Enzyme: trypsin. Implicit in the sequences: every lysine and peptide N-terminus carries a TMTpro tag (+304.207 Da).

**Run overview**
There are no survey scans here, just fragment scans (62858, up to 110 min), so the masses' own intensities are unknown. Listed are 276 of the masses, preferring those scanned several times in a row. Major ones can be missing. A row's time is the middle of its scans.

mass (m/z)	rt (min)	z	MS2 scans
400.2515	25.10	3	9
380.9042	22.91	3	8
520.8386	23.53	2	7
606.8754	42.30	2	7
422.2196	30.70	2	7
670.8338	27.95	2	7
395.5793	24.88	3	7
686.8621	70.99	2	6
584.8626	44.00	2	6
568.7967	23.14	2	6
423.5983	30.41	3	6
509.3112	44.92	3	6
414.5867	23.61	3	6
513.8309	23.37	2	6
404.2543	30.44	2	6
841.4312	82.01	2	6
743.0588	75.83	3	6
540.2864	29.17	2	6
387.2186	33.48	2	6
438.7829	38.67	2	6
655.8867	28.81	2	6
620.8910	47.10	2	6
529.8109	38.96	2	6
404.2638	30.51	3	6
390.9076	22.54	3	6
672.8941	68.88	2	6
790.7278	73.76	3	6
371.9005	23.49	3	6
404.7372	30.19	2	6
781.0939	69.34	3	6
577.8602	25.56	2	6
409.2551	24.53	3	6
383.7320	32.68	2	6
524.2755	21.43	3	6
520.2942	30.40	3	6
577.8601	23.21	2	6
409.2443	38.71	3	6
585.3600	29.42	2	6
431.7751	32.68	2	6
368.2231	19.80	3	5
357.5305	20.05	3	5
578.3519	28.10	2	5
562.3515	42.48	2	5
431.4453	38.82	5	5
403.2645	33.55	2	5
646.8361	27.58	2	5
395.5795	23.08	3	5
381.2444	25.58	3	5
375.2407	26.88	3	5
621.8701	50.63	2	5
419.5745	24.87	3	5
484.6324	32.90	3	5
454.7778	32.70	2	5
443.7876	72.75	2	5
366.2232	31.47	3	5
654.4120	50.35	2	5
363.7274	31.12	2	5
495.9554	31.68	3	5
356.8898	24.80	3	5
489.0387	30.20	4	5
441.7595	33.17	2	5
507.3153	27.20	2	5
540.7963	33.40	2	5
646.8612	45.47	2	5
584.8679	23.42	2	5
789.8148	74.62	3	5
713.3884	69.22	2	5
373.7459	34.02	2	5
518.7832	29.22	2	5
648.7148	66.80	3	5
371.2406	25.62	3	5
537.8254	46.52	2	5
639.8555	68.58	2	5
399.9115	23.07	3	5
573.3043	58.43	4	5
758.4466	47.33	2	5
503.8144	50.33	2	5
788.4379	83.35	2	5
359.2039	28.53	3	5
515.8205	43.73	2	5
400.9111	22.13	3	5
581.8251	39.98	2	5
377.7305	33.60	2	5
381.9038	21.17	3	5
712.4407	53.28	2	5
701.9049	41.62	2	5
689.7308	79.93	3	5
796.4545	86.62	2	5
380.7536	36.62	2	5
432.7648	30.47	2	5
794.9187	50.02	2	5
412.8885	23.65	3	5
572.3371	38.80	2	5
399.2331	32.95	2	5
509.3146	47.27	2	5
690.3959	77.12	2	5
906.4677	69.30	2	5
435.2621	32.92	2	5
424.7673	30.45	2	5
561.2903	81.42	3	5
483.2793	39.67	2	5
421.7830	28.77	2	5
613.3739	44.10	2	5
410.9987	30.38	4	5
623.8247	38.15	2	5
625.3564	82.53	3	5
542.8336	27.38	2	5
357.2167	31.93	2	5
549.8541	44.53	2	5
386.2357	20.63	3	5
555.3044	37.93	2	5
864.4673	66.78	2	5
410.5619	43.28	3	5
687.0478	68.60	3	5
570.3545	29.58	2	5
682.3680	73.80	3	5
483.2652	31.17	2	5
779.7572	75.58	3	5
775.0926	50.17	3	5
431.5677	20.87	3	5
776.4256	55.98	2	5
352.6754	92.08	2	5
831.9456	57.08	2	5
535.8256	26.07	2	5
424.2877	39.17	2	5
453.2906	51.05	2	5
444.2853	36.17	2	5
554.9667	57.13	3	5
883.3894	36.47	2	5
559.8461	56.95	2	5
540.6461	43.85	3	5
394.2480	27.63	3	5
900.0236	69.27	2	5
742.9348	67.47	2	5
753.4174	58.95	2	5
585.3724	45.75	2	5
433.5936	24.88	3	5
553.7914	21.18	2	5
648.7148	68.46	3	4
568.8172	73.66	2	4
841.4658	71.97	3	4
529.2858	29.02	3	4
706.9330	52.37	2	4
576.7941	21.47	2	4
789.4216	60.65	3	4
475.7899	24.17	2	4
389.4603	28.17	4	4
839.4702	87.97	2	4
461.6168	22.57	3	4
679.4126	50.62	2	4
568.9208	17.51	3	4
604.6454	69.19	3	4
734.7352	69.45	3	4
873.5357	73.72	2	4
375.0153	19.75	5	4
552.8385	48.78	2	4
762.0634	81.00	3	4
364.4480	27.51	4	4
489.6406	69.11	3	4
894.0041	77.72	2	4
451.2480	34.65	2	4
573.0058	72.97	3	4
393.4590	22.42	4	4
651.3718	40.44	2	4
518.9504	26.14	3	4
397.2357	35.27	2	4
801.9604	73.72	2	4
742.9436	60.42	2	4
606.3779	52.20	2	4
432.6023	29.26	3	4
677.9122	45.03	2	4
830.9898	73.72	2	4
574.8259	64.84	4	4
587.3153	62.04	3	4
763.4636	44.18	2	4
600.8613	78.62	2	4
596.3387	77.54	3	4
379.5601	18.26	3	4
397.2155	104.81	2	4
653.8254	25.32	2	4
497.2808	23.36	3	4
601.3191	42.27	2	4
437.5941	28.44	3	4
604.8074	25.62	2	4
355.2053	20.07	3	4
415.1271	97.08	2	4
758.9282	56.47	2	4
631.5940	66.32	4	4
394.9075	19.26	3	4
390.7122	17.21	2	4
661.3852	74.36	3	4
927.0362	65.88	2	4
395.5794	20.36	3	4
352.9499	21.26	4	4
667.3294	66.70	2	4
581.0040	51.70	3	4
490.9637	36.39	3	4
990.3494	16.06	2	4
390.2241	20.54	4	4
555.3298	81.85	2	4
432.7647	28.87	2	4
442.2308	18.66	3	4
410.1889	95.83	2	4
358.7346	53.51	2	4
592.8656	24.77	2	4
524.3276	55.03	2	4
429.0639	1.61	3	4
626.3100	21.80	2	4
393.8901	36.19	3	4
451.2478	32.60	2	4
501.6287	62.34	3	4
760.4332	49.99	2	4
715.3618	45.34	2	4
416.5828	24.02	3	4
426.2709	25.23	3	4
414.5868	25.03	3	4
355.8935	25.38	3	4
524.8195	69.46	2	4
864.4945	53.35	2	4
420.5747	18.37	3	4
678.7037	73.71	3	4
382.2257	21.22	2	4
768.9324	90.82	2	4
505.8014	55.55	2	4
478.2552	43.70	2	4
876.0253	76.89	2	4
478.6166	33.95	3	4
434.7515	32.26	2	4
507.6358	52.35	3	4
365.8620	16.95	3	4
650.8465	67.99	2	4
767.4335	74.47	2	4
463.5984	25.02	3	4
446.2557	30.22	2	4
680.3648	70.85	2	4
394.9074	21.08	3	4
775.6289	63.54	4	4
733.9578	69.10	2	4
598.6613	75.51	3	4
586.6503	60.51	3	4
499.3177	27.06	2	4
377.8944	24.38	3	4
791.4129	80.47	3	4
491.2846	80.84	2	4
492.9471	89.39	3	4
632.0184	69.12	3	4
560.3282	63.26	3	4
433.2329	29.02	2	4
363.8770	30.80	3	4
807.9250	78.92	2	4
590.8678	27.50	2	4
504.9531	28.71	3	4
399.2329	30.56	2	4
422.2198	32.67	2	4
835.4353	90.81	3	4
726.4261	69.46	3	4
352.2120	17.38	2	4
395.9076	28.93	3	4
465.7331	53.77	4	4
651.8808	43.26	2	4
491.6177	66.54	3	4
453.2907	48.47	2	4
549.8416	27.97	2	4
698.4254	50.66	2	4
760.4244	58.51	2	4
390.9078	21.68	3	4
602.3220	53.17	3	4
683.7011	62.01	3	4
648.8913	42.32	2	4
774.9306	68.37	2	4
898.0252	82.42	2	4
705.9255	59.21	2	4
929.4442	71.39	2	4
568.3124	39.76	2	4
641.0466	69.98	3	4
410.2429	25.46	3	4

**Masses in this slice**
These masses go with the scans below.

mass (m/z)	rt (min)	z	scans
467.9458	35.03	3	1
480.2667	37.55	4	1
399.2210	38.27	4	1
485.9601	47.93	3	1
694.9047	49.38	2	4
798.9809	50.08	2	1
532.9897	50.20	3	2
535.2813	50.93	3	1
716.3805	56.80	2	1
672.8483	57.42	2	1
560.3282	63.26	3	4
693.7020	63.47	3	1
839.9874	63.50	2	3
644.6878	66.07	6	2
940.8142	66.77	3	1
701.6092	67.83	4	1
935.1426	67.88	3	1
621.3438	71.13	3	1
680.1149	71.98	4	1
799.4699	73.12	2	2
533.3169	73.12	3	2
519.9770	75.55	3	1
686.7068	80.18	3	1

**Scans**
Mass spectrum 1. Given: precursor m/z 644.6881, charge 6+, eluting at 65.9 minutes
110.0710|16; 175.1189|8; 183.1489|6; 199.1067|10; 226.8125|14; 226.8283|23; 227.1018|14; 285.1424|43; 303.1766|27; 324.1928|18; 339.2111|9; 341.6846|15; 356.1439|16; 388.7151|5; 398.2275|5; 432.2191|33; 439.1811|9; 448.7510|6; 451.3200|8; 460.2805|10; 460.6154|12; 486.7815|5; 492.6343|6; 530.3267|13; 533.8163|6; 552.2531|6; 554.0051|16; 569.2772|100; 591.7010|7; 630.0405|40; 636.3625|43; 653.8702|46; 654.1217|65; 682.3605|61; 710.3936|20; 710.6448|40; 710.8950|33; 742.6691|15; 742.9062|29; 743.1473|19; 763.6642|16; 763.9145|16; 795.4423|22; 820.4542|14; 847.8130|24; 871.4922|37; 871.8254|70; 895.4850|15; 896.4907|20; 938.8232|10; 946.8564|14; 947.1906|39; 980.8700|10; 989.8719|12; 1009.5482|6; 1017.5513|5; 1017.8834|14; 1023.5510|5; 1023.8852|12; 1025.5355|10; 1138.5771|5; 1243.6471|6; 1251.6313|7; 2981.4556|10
Best candidate: RADEGKLPLALDSRPPSEAPEETLLHEQR (0.99)
What each peak is: [(110.07, "Imm-H"), (175.12, "y1+"), (199.11, "int. PE-CO"), (227.10, "int. PE"), (285.14, "y4++"), (303.18, "y2+"), (324.19, "b3++"), (341.68, "y5++"), (356.14, "int. PEE"), (388.72, "b4++"), (398.23, "y6++"), (432.22, "y3+"), (448.75, "y7++"), (460.28, "b7+++"), (460.62, "b7+++ isotope"), (492.63, "b8+++"), (530.33, "b9+++"), (552.25, "y4-NH3+"), (554.01, "b10+++"), (569.28, "y4+"), (591.70, "b11+++"), (630.04, "b12+++"), (682.36, "y5+"), (795.44, "y6+"), (847.81, "b18+++"), (871.49, "b19+++"), (871.83, "b19+++ isotope"), (896.49, "y7+"), (946.86, "b21+++"), (947.19, "b21+++ isotope"), (989.87, "b22+++"), (1023.55, "b23+++"), (1023.89, "b23+++ isotope"), (1025.54, "y8+"), (1251.63, "y10+")]

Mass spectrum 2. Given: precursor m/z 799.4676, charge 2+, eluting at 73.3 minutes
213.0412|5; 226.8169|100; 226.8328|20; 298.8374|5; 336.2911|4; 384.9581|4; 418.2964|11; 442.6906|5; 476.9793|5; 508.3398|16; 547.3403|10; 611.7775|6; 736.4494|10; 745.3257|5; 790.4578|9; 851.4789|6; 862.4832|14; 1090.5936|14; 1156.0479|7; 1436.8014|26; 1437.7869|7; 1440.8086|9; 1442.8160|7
Best candidate: LESLDLDGK (0.99)
What each peak is: [(418.30, "b1+"), (508.34, "y2+"), (547.34, "b2+"), (736.45, "y4+"), (790.46, "p-H2O++"), (851.48, "y5+"), (862.48, "b5+"), (1090.59, "b7+")]

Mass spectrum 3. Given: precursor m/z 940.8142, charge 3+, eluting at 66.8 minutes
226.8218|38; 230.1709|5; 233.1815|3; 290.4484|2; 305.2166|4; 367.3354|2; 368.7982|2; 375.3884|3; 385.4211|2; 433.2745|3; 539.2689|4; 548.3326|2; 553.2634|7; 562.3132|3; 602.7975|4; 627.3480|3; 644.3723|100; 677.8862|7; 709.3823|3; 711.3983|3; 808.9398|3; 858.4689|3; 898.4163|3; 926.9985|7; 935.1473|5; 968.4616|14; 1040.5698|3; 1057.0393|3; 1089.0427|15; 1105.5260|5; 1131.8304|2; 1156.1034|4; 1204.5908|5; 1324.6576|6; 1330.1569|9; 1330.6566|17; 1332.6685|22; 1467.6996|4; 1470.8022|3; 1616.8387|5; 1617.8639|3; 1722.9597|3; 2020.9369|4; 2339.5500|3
Best candidate: QEFSGDHVFDYKDPASLTR (0.90)
What each peak is: [(305.22, "whole tag"), (433.27, "b1+"), (548.33, "int. KD"), (553.26, "b7++"), (562.31, "b2+"), (602.80, "b8++"), (627.35, "y6-NH3+"), (644.37, "y6+"), (677.89, "y9++"), (709.38, "b3+"), (711.40, "int. DYK"), (808.94, "y11++"), (858.47, "y12++"), (927.00, "y13++"), (935.15, "p-NH3+++"), (968.46, "b6+"), (1089.04, "b13++"), (1105.53, "b7+"), (1204.59, "b8+"), (1616.84, "y11+")]

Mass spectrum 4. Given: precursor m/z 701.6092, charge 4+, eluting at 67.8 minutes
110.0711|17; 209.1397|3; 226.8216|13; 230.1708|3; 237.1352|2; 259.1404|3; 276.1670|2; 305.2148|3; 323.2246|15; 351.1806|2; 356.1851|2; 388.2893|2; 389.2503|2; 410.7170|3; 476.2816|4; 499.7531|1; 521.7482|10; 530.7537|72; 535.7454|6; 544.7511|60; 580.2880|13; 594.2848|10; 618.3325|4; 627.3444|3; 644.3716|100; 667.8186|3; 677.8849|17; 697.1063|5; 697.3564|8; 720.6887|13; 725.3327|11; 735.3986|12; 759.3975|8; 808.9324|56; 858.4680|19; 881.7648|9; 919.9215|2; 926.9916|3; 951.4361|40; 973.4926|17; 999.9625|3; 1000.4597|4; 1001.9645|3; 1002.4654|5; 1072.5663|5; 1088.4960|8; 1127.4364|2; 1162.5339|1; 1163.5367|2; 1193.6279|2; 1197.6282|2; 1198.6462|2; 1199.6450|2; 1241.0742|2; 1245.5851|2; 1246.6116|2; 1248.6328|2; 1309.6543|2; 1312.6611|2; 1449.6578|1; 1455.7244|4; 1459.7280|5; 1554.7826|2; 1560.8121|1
Compared with scan 3, the neutral mass is about 17.01 Da lighter. The peaks in common include that scan's y6+, y9++, y11++, y12++ and y13++. Moved by the same mass, divided by the ion's charge: scan 3's b6+ to 951.44, b7+ to 1088.50, b7++ to 544.75, b8++ to 594.28.
Best candidate: Q[Ammonia-loss]EFSGDHVFDYKDPASLTR (0.70); alternatively something unlisted (0.30)
What each peak is: [(110.07, "Imm-H"), (209.14, "int. HV-CO"), (237.14, "int. HV"), (259.14, "y2-NH3+"), (276.17, "y2+"), (305.21, "whole tag"), (389.25, "y3+"), (476.28, "y4+"), (535.75, "b7-H2O++"), (544.75, "b7++"), (594.28, "b8++"), (618.33, "y13+++"), (627.34, "y6-NH3+"), (644.37, "y6+"), (667.82, "b9++"), (677.88, "y9++"), (697.11, "p-H2O++++"), (697.36, "p-NH3++++"), (720.69, "b13+++"), (725.33, "b10++"), (735.40, "y10++"), (759.40, "y7+"), (808.93, "y11++"), (858.47, "y12++"), (926.99, "y13++"), (951.44, "b6+"), (1088.50, "b7+"), (1449.66, "b10+")]

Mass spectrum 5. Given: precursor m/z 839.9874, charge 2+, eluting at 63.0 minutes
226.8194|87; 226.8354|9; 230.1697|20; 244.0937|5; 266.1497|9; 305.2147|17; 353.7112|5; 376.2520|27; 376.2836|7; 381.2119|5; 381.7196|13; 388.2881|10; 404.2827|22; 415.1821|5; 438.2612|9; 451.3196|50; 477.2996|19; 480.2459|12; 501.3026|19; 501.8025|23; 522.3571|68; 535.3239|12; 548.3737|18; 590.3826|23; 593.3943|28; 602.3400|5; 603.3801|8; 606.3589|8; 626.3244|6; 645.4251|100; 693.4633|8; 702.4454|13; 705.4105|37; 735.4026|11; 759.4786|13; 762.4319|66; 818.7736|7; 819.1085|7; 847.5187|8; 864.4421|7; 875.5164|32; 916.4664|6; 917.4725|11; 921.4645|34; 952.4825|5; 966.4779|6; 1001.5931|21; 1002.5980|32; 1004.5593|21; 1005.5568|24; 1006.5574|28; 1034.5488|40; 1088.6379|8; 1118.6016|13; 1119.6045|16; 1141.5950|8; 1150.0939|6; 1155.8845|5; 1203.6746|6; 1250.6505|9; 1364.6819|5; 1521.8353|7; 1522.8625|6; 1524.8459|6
Best candidate: VMAEEGLPPK (0.99)
What each peak is: [(305.21, "whole tag"), (376.28, "a1+"), (404.28, "b1+"), (451.32, "y1+"), (535.32, "b2+"), (548.37, "y2+"), (606.36, "b3+"), (645.43, "y3+"), (735.40, "b4+"), (864.44, "b5+"), (921.46, "b6+"), (1006.56, "a7+"), (1034.55, "b7+")]

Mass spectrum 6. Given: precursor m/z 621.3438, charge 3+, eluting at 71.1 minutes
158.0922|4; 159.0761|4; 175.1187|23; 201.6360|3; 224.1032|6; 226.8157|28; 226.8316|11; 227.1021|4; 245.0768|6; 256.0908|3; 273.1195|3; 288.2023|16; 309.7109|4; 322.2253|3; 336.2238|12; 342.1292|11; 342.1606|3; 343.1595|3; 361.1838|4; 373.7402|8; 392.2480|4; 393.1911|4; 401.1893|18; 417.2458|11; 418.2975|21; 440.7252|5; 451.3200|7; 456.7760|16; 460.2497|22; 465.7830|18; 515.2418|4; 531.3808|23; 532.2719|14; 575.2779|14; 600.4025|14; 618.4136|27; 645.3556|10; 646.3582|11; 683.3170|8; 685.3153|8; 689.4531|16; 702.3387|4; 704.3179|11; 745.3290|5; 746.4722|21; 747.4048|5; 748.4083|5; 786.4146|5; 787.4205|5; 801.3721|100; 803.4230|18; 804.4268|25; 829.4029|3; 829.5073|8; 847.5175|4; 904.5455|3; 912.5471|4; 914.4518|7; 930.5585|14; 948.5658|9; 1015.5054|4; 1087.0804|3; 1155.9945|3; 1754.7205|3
Best candidate: LISAGTTLPEDVADR (0.99)
What each peak is: [(158.09, "y1-NH3+"), (159.08, "int. SA"), (175.12, "y1+"), (227.10, "int. PE"), (245.08, "int. ED"), (273.12, "y2-NH3+"), (342.13, "int. PED"), (361.18, "y3+"), (401.19, "y7++"), (418.30, "b1+"), (460.25, "y4+"), (531.38, "b2+"), (575.28, "y5+"), (600.40, "b3-H2O+"), (618.41, "b3+"), (689.45, "b4+"), (704.32, "y6+"), (746.47, "b5+"), (801.37, "y7+"), (829.51, "b6-H2O+"), (847.52, "b6+"), (914.45, "y8+"), (930.56, "b7-H2O+"), (948.57, "b7+"), (1015.51, "y9+")]

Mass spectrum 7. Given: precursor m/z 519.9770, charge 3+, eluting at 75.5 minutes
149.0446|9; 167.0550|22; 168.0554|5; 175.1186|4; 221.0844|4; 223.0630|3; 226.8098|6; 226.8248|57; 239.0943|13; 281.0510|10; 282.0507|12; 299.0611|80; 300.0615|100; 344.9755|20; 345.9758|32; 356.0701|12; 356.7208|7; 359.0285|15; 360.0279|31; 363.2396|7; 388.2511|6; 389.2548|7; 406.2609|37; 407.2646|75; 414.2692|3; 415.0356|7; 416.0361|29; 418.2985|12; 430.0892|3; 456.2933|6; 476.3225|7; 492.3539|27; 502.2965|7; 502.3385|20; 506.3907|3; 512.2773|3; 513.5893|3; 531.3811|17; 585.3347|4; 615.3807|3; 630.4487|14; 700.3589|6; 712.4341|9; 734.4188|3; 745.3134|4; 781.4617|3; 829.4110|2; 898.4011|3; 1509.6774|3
Best candidate: ILVVEDEAPIR (0.90)
What each peak is: [(175.12, "y1+"), (418.30, "b1+"), (456.29, "y4+"), (531.38, "b2+"), (585.33, "y5+"), (630.45, "b3+"), (700.36, "y6+"), (829.41, "y7+")]

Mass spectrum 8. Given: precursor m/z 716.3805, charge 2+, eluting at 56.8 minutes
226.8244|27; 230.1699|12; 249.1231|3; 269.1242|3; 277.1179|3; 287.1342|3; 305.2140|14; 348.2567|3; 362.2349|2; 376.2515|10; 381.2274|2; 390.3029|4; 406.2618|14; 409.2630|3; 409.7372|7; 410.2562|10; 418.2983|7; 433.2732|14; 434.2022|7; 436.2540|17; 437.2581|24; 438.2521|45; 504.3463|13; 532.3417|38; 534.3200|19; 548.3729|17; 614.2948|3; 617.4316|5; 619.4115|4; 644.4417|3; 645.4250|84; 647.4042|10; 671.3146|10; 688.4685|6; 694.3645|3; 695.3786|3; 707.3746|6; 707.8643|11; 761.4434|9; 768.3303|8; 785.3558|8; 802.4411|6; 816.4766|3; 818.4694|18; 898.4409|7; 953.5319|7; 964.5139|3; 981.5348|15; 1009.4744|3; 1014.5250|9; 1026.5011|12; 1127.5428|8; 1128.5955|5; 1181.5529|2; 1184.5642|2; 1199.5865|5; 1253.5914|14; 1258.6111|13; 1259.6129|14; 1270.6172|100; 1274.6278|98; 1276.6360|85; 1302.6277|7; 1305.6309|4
Best candidate: TQINGYFER (0.99)
What each peak is: [(287.13, "y2-NH3+"), (305.21, "whole tag"), (406.26, "b1+"), (434.20, "y3-NH3+"), (534.32, "b2+"), (614.29, "y4+"), (619.41, "a3+"), (647.40, "b3+"), (671.31, "y5+"), (707.37, "p-H2O++"), (707.86, "p-NH3++"), (761.44, "b4+"), (768.33, "y6-NH3+"), (785.36, "y6+"), (818.47, "b5+"), (898.44, "y7+"), (953.53, "a6+"), (964.51, "b6-NH3+"), (981.53, "b6+"), (1009.47, "y8-NH3+"), (1026.50, "y8+"), (1128.60, "b7+")]

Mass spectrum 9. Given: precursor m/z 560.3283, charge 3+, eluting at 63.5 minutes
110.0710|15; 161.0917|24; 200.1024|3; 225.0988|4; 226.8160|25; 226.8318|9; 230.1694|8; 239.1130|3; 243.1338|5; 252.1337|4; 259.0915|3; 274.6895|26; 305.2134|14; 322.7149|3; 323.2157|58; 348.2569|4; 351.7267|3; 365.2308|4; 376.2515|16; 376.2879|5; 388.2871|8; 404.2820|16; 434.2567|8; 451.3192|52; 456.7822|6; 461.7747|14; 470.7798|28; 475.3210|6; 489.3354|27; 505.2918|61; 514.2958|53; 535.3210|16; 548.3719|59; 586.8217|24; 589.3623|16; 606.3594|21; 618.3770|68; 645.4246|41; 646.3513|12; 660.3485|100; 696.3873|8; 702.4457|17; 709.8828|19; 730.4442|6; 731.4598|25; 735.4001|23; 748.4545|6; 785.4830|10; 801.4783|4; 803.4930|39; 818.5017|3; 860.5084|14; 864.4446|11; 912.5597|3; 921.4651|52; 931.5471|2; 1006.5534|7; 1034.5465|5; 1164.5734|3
The same neutral mass as scan 5, at another charge and at about the same time. Shared peaks include scan 5's b3+, b4+, b5+, b6+, b7+, y1+, y2+ and y3+.
Best candidate: VMAEEGLPPK (0.99)
What each peak is: [(274.69, "y2++"), (305.21, "whole tag"), (323.22, "y3++"), (376.29, "a1+"), (404.28, "b1+"), (451.32, "y1+"), (535.32, "b2+"), (548.37, "y2+"), (606.36, "b3+"), (645.42, "y3+"), (735.40, "b4+"), (864.44, "b5+"), (921.47, "b6+"), (1006.55, "a7+"), (1034.55, "b7+")]

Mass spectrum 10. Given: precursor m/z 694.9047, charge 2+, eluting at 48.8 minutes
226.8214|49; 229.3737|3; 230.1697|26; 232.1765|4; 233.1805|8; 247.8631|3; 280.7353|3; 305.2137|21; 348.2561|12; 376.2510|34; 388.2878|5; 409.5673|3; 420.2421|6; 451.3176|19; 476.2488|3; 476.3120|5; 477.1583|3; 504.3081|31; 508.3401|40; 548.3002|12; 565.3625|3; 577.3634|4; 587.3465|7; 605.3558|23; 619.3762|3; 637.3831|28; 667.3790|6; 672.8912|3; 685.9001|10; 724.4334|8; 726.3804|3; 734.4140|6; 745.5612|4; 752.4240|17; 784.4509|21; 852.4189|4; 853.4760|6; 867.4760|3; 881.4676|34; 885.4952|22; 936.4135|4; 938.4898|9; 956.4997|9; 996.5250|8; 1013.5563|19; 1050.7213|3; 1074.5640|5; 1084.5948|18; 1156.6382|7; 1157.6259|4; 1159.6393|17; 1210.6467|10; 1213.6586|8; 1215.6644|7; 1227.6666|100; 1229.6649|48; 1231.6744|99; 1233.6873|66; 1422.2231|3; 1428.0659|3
Best candidate: AQTFEGK (0.99)
What each peak is: [(305.21, "whole tag"), (348.26, "a1+"), (376.25, "b1+"), (451.32, "y1+"), (476.31, "a2+"), (504.31, "b2+"), (508.34, "y2+"), (577.36, "a3+"), (587.35, "b3-H2O+"), (605.36, "b3+"), (619.38, "y3-H2O+"), (637.38, "y3+"), (685.90, "p-H2O++"), (724.43, "a4+"), (734.41, "b4-H2O+"), (752.42, "b4+"), (784.45, "y4+"), (853.48, "a5+"), (881.47, "b5+"), (885.50, "y5+"), (938.49, "b6+"), (996.53, "y6-NH3+"), (1013.56, "y6+")]

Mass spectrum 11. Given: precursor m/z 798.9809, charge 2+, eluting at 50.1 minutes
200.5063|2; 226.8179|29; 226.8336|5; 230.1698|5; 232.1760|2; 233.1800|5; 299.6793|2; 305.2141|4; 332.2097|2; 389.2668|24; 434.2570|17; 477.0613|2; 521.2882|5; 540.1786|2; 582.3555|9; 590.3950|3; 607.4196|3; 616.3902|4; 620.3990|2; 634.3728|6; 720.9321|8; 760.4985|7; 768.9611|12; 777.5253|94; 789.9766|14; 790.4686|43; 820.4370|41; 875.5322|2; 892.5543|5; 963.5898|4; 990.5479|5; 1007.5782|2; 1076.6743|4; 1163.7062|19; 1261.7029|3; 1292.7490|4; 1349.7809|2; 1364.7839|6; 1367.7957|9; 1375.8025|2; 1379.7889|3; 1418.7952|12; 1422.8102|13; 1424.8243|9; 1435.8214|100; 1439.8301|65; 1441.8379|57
Best candidate: ESLADGIKR (0.99)
What each peak is: [(305.21, "whole tag"), (389.27, "y4++"), (434.26, "b1+"), (521.29, "b2+"), (582.36, "y8++"), (590.40, "y2-NH3+"), (607.42, "y2+"), (634.37, "b3+"), (760.50, "y4-NH3+"), (777.53, "y4+"), (789.98, "p-H2O++"), (790.47, "p-NH3++"), (820.44, "b5+"), (875.53, "y5-NH3+"), (892.55, "y5+"), (963.59, "y6+"), (990.55, "b7+"), (1076.67, "y7+"), (1163.71, "y8+")]

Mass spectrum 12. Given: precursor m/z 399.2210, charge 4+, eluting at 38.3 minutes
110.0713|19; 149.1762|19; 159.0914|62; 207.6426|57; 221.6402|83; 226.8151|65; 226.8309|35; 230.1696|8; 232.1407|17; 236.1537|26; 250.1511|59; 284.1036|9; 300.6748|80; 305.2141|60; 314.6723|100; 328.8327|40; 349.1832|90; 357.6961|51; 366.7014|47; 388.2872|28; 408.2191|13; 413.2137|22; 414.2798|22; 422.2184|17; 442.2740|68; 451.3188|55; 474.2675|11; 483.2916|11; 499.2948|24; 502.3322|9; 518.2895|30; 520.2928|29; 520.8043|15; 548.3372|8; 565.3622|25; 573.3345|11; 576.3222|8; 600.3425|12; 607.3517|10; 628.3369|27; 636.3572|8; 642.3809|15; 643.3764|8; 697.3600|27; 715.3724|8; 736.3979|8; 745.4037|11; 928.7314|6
Best candidate: HGESQWNK (0.99)
What each peak is: [(110.07, "Imm-H"), (159.09, "Imm-W"), (221.64, "b1++"), (250.15, "b2++"), (305.21, "whole tag"), (314.67, "b3++"), (349.18, "b4-H2O++"), (413.21, "b5-H2O++"), (414.28, "a1+"), (422.22, "b5++"), (442.27, "b1+"), (451.32, "y1+"), (499.29, "b2+"), (548.34, "y2-NH3+"), (565.36, "y2+"), (600.34, "a3+"), (628.34, "b3+"), (697.36, "b4-H2O+"), (715.37, "b4+")]

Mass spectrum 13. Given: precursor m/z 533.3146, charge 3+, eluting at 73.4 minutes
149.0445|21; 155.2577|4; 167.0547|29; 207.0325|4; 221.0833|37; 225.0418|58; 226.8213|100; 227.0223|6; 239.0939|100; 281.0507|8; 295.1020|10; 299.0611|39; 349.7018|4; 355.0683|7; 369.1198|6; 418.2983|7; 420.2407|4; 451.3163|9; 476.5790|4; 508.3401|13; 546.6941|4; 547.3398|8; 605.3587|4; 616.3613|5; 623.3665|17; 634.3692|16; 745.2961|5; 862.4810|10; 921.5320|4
The same neutral mass as scan 2, at another charge and at about the same time. The peaks in common include that scan's b1+, b2+, b5+ and y2+.
Best candidate: LESLDLDGK (0.99)
What each peak is: [(418.30, "b1+"), (451.32, "y1+"), (508.34, "y2+"), (547.34, "b2+"), (605.36, "y3-H2O+"), (616.36, "b3-H2O+"), (623.37, "y3+"), (634.37, "b3+"), (862.48, "b5+")]

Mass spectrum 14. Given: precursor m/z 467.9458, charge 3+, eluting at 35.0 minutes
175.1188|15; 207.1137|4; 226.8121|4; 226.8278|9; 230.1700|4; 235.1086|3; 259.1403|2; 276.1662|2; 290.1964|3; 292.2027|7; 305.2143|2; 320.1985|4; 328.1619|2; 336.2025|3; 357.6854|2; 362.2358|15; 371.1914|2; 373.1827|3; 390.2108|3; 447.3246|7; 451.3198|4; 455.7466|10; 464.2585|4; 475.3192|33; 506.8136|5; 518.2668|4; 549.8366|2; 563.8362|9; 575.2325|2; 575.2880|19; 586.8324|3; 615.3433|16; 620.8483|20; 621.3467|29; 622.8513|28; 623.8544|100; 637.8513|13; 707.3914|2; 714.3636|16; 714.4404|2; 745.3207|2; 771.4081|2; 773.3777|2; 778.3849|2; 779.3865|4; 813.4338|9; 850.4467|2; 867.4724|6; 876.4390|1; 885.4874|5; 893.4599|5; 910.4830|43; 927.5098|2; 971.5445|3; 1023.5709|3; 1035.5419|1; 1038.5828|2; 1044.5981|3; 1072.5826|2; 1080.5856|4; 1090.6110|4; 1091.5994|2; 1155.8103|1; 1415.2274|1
Best candidate: GLPVRGQNTR (0.99)
What each peak is: [(175.12, "y1+"), (259.14, "y2-NH3+"), (276.17, "y2+"), (305.21, "whole tag"), (357.69, "y6-NH3++"), (362.24, "b1+"), (373.18, "y3-NH3+"), (390.21, "y3+"), (447.32, "a2+"), (455.75, "y8-NH3++"), (464.26, "y8++"), (475.32, "b2+"), (506.81, "b7++"), (518.27, "y4+"), (563.84, "b8++"), (575.29, "y5+"), (714.36, "y6-NH3+"), (813.43, "y7-NH3+"), (910.48, "y8-NH3+"), (927.51, "y8+"), (1023.57, "y9-NH3+")]

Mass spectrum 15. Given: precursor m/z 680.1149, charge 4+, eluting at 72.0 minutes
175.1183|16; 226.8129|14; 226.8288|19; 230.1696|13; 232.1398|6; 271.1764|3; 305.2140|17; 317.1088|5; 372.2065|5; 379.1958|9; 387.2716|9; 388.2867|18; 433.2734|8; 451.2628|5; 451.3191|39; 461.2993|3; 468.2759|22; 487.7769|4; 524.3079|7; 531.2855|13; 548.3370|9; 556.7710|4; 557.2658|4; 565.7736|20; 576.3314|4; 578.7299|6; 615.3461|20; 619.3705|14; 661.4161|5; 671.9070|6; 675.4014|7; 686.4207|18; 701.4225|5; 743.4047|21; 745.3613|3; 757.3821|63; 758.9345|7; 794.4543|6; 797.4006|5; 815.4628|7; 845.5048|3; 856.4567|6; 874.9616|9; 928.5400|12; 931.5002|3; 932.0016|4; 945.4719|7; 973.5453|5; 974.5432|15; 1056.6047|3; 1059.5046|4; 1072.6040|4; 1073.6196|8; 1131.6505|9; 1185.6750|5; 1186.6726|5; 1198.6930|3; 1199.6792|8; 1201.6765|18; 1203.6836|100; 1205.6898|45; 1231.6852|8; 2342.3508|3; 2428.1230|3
Best candidate: YFQSDNAADKLVPEGIEGR (0.99)
What each peak is: [(175.12, "y1+"), (232.14, "y2+"), (305.21, "whole tag"), (317.11, "int. SDN"), (379.20, "y7++"), (468.28, "b1+"), (531.29, "y5+"), (615.35, "b2+"), (619.37, "int. ADK"), (661.42, "int. DKL"), (701.42, "y10++"), (743.40, "b3+"), (757.38, "y7+"), (758.93, "y11++"), (794.45, "y12++"), (856.46, "y8+"), (874.96, "b10++"), (931.50, "b11++"), (932.00, "b11++ isotope"), (945.47, "b5+"), (1059.50, "b6+")]

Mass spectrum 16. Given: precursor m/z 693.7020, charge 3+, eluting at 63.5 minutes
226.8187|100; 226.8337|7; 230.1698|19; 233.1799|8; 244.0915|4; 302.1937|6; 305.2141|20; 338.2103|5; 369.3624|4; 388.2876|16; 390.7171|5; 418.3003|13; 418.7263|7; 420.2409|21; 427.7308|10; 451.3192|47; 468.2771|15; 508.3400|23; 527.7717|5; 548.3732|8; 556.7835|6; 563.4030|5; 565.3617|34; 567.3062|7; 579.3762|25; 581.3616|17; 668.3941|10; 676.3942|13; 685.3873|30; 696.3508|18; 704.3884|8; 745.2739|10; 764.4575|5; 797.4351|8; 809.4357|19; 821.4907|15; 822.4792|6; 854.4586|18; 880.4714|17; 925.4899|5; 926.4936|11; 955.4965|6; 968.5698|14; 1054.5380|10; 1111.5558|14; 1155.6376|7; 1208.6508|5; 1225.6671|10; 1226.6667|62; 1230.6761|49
Best candidate: YLSEGAEGFGAQNK (0.99)
What each peak is: [(305.21, "whole tag"), (451.32, "y1+"), (468.28, "b1+"), (565.36, "y2+"), (581.36, "b2+"), (668.39, "b3+"), (676.39, "y3-NH3+"), (764.46, "y4+"), (797.44, "b4+"), (854.46, "b5+"), (925.49, "b6+"), (1054.54, "b7+"), (1111.56, "b8+")]
Likely interfering peptide: DFELAGK/2 at m/z 694.41, with y2+ 508.34, b2+ 567.31, y3+ 579.38, b3+ 696.35, b4+ 809.44, b5+ 880.47, y6+ 968.57

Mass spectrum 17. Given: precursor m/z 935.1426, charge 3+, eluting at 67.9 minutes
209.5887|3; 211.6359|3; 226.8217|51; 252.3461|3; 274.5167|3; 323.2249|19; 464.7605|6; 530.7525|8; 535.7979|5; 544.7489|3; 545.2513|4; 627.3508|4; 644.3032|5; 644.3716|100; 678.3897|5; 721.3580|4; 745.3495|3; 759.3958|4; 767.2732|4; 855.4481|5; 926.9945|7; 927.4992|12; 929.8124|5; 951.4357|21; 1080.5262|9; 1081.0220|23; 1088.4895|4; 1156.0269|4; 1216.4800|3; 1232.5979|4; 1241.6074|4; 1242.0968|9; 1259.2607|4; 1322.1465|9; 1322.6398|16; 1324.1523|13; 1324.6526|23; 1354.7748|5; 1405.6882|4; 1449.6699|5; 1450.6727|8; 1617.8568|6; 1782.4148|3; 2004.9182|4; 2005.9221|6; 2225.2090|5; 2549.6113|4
Best candidate: Q[Ammonia-loss]EFSGDHVFDYKDPASLTR (0.35); alternatively something unlisted (0.65)
What each peak is: [(544.75, "b7++"), (545.25, "b7++ isotope"), (627.35, "y6-NH3+"), (644.37, "y6+"), (759.40, "y7+"), (926.99, "y13++"), (927.50, "y13++ isotope"), (951.44, "b6+"), (1080.53, "b13++"), (1088.49, "b7+"), (1354.77, "y9+"), (1449.67, "b10+"), (1450.67, "b10+ isotope")]

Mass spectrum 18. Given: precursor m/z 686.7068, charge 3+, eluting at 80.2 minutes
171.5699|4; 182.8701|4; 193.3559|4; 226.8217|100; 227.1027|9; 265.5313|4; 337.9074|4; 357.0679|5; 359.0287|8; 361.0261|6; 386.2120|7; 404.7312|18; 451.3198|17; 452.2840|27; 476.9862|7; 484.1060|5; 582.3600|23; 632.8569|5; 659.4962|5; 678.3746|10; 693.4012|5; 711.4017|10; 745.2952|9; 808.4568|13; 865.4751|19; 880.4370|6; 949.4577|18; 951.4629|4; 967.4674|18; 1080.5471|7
Best candidate: FPESDSILGPEMK (0.99)
What each peak is: [(227.10, "int. PE"), (404.73, "y4++"), (451.32, "y1+"), (452.28, "b1+"), (582.36, "y2+"), (678.37, "b3+"), (711.40, "y3+"), (808.46, "y4+"), (865.48, "y5+"), (880.44, "b5+"), (949.46, "b6-H2O+"), (967.47, "b6+"), (1080.55, "b7+")]

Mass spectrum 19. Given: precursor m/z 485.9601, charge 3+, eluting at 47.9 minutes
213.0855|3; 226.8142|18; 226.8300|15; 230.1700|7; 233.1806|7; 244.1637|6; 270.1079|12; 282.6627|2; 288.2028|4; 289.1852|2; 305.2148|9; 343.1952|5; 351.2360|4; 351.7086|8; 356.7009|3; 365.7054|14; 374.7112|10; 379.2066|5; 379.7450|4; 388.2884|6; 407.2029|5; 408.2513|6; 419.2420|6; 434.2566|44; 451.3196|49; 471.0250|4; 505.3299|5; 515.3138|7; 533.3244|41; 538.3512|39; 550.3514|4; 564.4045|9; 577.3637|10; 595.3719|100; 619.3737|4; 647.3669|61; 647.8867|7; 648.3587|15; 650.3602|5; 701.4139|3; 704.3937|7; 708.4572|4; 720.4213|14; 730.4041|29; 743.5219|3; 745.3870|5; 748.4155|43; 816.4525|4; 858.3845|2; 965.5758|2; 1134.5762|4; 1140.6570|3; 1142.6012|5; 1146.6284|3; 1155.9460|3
Best candidate: EVNTIGSK (0.99)
What each peak is: [(289.19, "y3-H2O++"), (305.21, "whole tag"), (434.26, "b1+"), (451.32, "y1+"), (505.33, "a2+"), (515.31, "b2-H2O+"), (533.32, "b2+"), (538.35, "y2+"), (577.36, "y3-H2O+"), (595.37, "y3+"), (619.37, "a3+"), (647.37, "b3+"), (708.46, "y4+"), (720.42, "a4+"), (730.40, "b4-H2O+"), (748.42, "b4+")]

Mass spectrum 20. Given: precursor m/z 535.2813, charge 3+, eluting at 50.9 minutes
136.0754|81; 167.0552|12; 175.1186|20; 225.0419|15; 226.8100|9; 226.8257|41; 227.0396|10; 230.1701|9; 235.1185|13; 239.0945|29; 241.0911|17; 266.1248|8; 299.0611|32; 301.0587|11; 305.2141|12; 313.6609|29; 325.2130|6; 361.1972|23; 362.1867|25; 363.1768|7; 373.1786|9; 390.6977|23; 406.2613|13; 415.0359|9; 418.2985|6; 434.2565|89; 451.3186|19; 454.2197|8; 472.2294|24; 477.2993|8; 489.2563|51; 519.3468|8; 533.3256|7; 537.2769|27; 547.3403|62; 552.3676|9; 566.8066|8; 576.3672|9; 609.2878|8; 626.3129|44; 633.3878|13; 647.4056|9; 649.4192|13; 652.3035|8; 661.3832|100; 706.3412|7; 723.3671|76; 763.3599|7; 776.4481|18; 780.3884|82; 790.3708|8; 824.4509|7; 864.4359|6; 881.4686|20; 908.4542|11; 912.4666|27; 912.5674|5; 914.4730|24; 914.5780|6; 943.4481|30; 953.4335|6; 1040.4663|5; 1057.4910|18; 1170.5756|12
Best candidate: ELNYGPHQWR (0.99)
What each peak is: [(136.08, "Imm-Y"), (175.12, "y1+"), (235.12, "int. PH"), (266.12, "int. HQ"), (305.21, "whole tag"), (313.66, "y4++"), (361.20, "y2+"), (362.19, "y5++"), (363.18, "int. PHQ"), (390.70, "y6++"), (406.26, "a1+"), (434.26, "b1+"), (472.23, "y7++"), (489.26, "y3+"), (519.35, "a2+"), (547.34, "b2+"), (609.29, "y4-NH3+"), (626.31, "y4+"), (633.39, "a3+"), (661.38, "b3+"), (706.34, "y5-NH3+"), (723.37, "y5+"), (763.36, "y6-NH3+"), (780.39, "y6+"), (824.45, "b4+"), (864.44, "b5-NH3+"), (881.47, "b5+"), (943.45, "y7+"), (1040.47, "y8-NH3+"), (1057.49, "y8+"), (1170.58, "y9+")]

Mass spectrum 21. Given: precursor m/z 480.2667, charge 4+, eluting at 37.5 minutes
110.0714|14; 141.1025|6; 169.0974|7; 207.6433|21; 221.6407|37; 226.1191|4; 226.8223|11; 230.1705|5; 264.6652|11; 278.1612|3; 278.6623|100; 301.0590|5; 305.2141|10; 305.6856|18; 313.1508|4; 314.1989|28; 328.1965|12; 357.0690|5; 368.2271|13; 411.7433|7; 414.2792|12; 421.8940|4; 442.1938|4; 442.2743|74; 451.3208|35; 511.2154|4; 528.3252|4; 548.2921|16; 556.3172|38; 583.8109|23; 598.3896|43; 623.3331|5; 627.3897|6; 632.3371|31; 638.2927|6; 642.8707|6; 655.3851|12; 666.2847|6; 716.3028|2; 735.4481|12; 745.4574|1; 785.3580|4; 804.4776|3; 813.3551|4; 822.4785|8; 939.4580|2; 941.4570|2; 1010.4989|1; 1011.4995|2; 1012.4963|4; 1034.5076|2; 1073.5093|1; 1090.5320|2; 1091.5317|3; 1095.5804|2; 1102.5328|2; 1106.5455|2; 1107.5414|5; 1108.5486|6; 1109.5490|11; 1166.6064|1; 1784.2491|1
Best candidate: HNVPAGSESHFK (0.99)
What each peak is: [(110.07, "Imm-H"), (141.10, "int. PA-CO"), (169.10, "int. PA"), (221.64, "b1++"), (226.12, "int. PAG"), (278.66, "b2++"), (305.21, "whole tag"), (313.15, "int. PAGS"), (328.20, "b3++"), (368.23, "y3++"), (411.74, "y4++"), (414.28, "a1+"), (421.89, "y9+++"), (442.19, "int. PAGSE"), (442.27, "b1+"), (451.32, "y1+"), (528.33, "a2+"), (548.29, "y7++"), (556.32, "b2+"), (583.81, "y8++"), (598.39, "y2+"), (623.33, "y9-H2O++"), (627.39, "a3+"), (632.34, "y9++"), (655.39, "b3+"), (735.45, "y3+"), (804.48, "y4-H2O+"), (822.48, "y4+"), (1095.58, "y7+"), (1166.61, "y8+")]

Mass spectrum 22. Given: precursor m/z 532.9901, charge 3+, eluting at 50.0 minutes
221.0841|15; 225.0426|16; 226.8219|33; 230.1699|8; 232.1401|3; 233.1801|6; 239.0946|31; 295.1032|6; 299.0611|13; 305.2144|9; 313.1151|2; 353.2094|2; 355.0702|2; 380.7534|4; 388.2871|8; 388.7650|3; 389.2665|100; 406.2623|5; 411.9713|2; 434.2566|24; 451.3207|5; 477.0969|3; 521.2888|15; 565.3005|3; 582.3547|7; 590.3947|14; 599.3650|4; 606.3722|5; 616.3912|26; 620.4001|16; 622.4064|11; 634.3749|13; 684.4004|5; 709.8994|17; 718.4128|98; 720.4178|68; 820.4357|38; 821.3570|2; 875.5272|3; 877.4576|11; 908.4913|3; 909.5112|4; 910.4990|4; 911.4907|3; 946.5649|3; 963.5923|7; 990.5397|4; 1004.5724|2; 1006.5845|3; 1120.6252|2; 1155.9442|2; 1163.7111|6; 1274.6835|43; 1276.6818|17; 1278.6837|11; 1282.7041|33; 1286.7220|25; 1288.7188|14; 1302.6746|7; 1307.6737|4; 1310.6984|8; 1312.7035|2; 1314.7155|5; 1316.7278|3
The same neutral mass as scan 11, at another charge and at about the same time. Shared peaks include scan 11's b2+, b3+, b5+, b7+, y4++, y6+, y8+ and y8++.
Best candidate: ESLADGIKR (0.99)
What each peak is: [(305.21, "whole tag"), (380.75, "y4-NH3++"), (389.27, "y4++"), (406.26, "a1+"), (434.26, "b1+"), (521.29, "b2+"), (582.35, "y8++"), (590.39, "y2-NH3+"), (606.37, "a3+"), (634.37, "b3+"), (820.44, "b5+"), (875.53, "y5-NH3+"), (877.46, "b6+"), (946.56, "y6-NH3+"), (963.59, "y6+"), (990.54, "b7+"), (1163.71, "y8+")]

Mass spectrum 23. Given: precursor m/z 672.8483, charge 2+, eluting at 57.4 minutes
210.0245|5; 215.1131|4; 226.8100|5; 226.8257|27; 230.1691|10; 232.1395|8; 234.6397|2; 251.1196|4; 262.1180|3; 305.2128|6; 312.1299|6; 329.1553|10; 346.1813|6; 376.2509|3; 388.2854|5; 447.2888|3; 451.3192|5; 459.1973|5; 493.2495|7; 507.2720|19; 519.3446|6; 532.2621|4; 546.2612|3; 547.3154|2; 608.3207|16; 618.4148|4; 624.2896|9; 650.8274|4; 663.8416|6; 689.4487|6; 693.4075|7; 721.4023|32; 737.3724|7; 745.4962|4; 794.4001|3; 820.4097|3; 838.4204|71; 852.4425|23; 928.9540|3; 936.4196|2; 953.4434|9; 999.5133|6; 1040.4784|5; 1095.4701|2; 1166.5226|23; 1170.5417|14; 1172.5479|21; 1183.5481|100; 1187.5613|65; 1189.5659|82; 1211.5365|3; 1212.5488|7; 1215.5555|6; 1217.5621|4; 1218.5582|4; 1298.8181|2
Best candidate: SDTLMFNGR (0.99)
What each peak is: [(215.11, "y2-NH3+"), (232.14, "y2+"), (305.21, "whole tag"), (329.16, "y3-NH3+"), (346.18, "y3+"), (493.25, "y4+"), (507.27, "b2+"), (608.32, "b3+"), (624.29, "y5+"), (663.84, "p-H2O++"), (693.41, "a4+"), (721.40, "b4+"), (737.37, "y6+"), (820.41, "y7-H2O+"), (838.42, "y7+"), (852.44, "b5+"), (936.42, "y8-NH3+"), (953.44, "y8+"), (999.51, "b6+")]

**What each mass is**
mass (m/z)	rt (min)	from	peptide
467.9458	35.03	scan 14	GLPVRGQNTR
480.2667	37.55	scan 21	HNVPAGSESHFK
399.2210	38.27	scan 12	HGESQWNK
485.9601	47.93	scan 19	EVNTIGSK
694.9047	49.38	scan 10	AQTFEGK
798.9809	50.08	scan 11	ESLADGIKR
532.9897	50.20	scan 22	ESLADGIKR
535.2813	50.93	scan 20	ELNYGPHQWR
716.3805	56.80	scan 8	TQINGYFER
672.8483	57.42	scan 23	SDTLMFNGR
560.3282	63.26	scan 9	VMAEEGLPPK
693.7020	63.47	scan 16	YLSEGAEGFGAQNK
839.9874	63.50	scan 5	VMAEEGLPPK
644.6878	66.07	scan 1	RADEGKLPLALDSRPPSEAPEETLLHEQR
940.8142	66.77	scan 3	QEFSGDHVFDYKDPASLTR
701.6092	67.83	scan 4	Q[Ammonia-loss]EFSGDHVFDYKDPASLTR (uncertain)
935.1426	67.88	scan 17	Q[Ammonia-loss]EFSGDHVFDYKDPASLTR (only a guess)
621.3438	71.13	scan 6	LISAGTTLPEDVADR
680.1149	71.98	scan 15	YFQSDNAADKLVPEGIEGR
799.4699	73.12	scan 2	LESLDLDGK
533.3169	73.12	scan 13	LESLDLDGK
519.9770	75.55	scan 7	ILVVEDEAPIR
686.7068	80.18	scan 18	FPESDSILGPEMK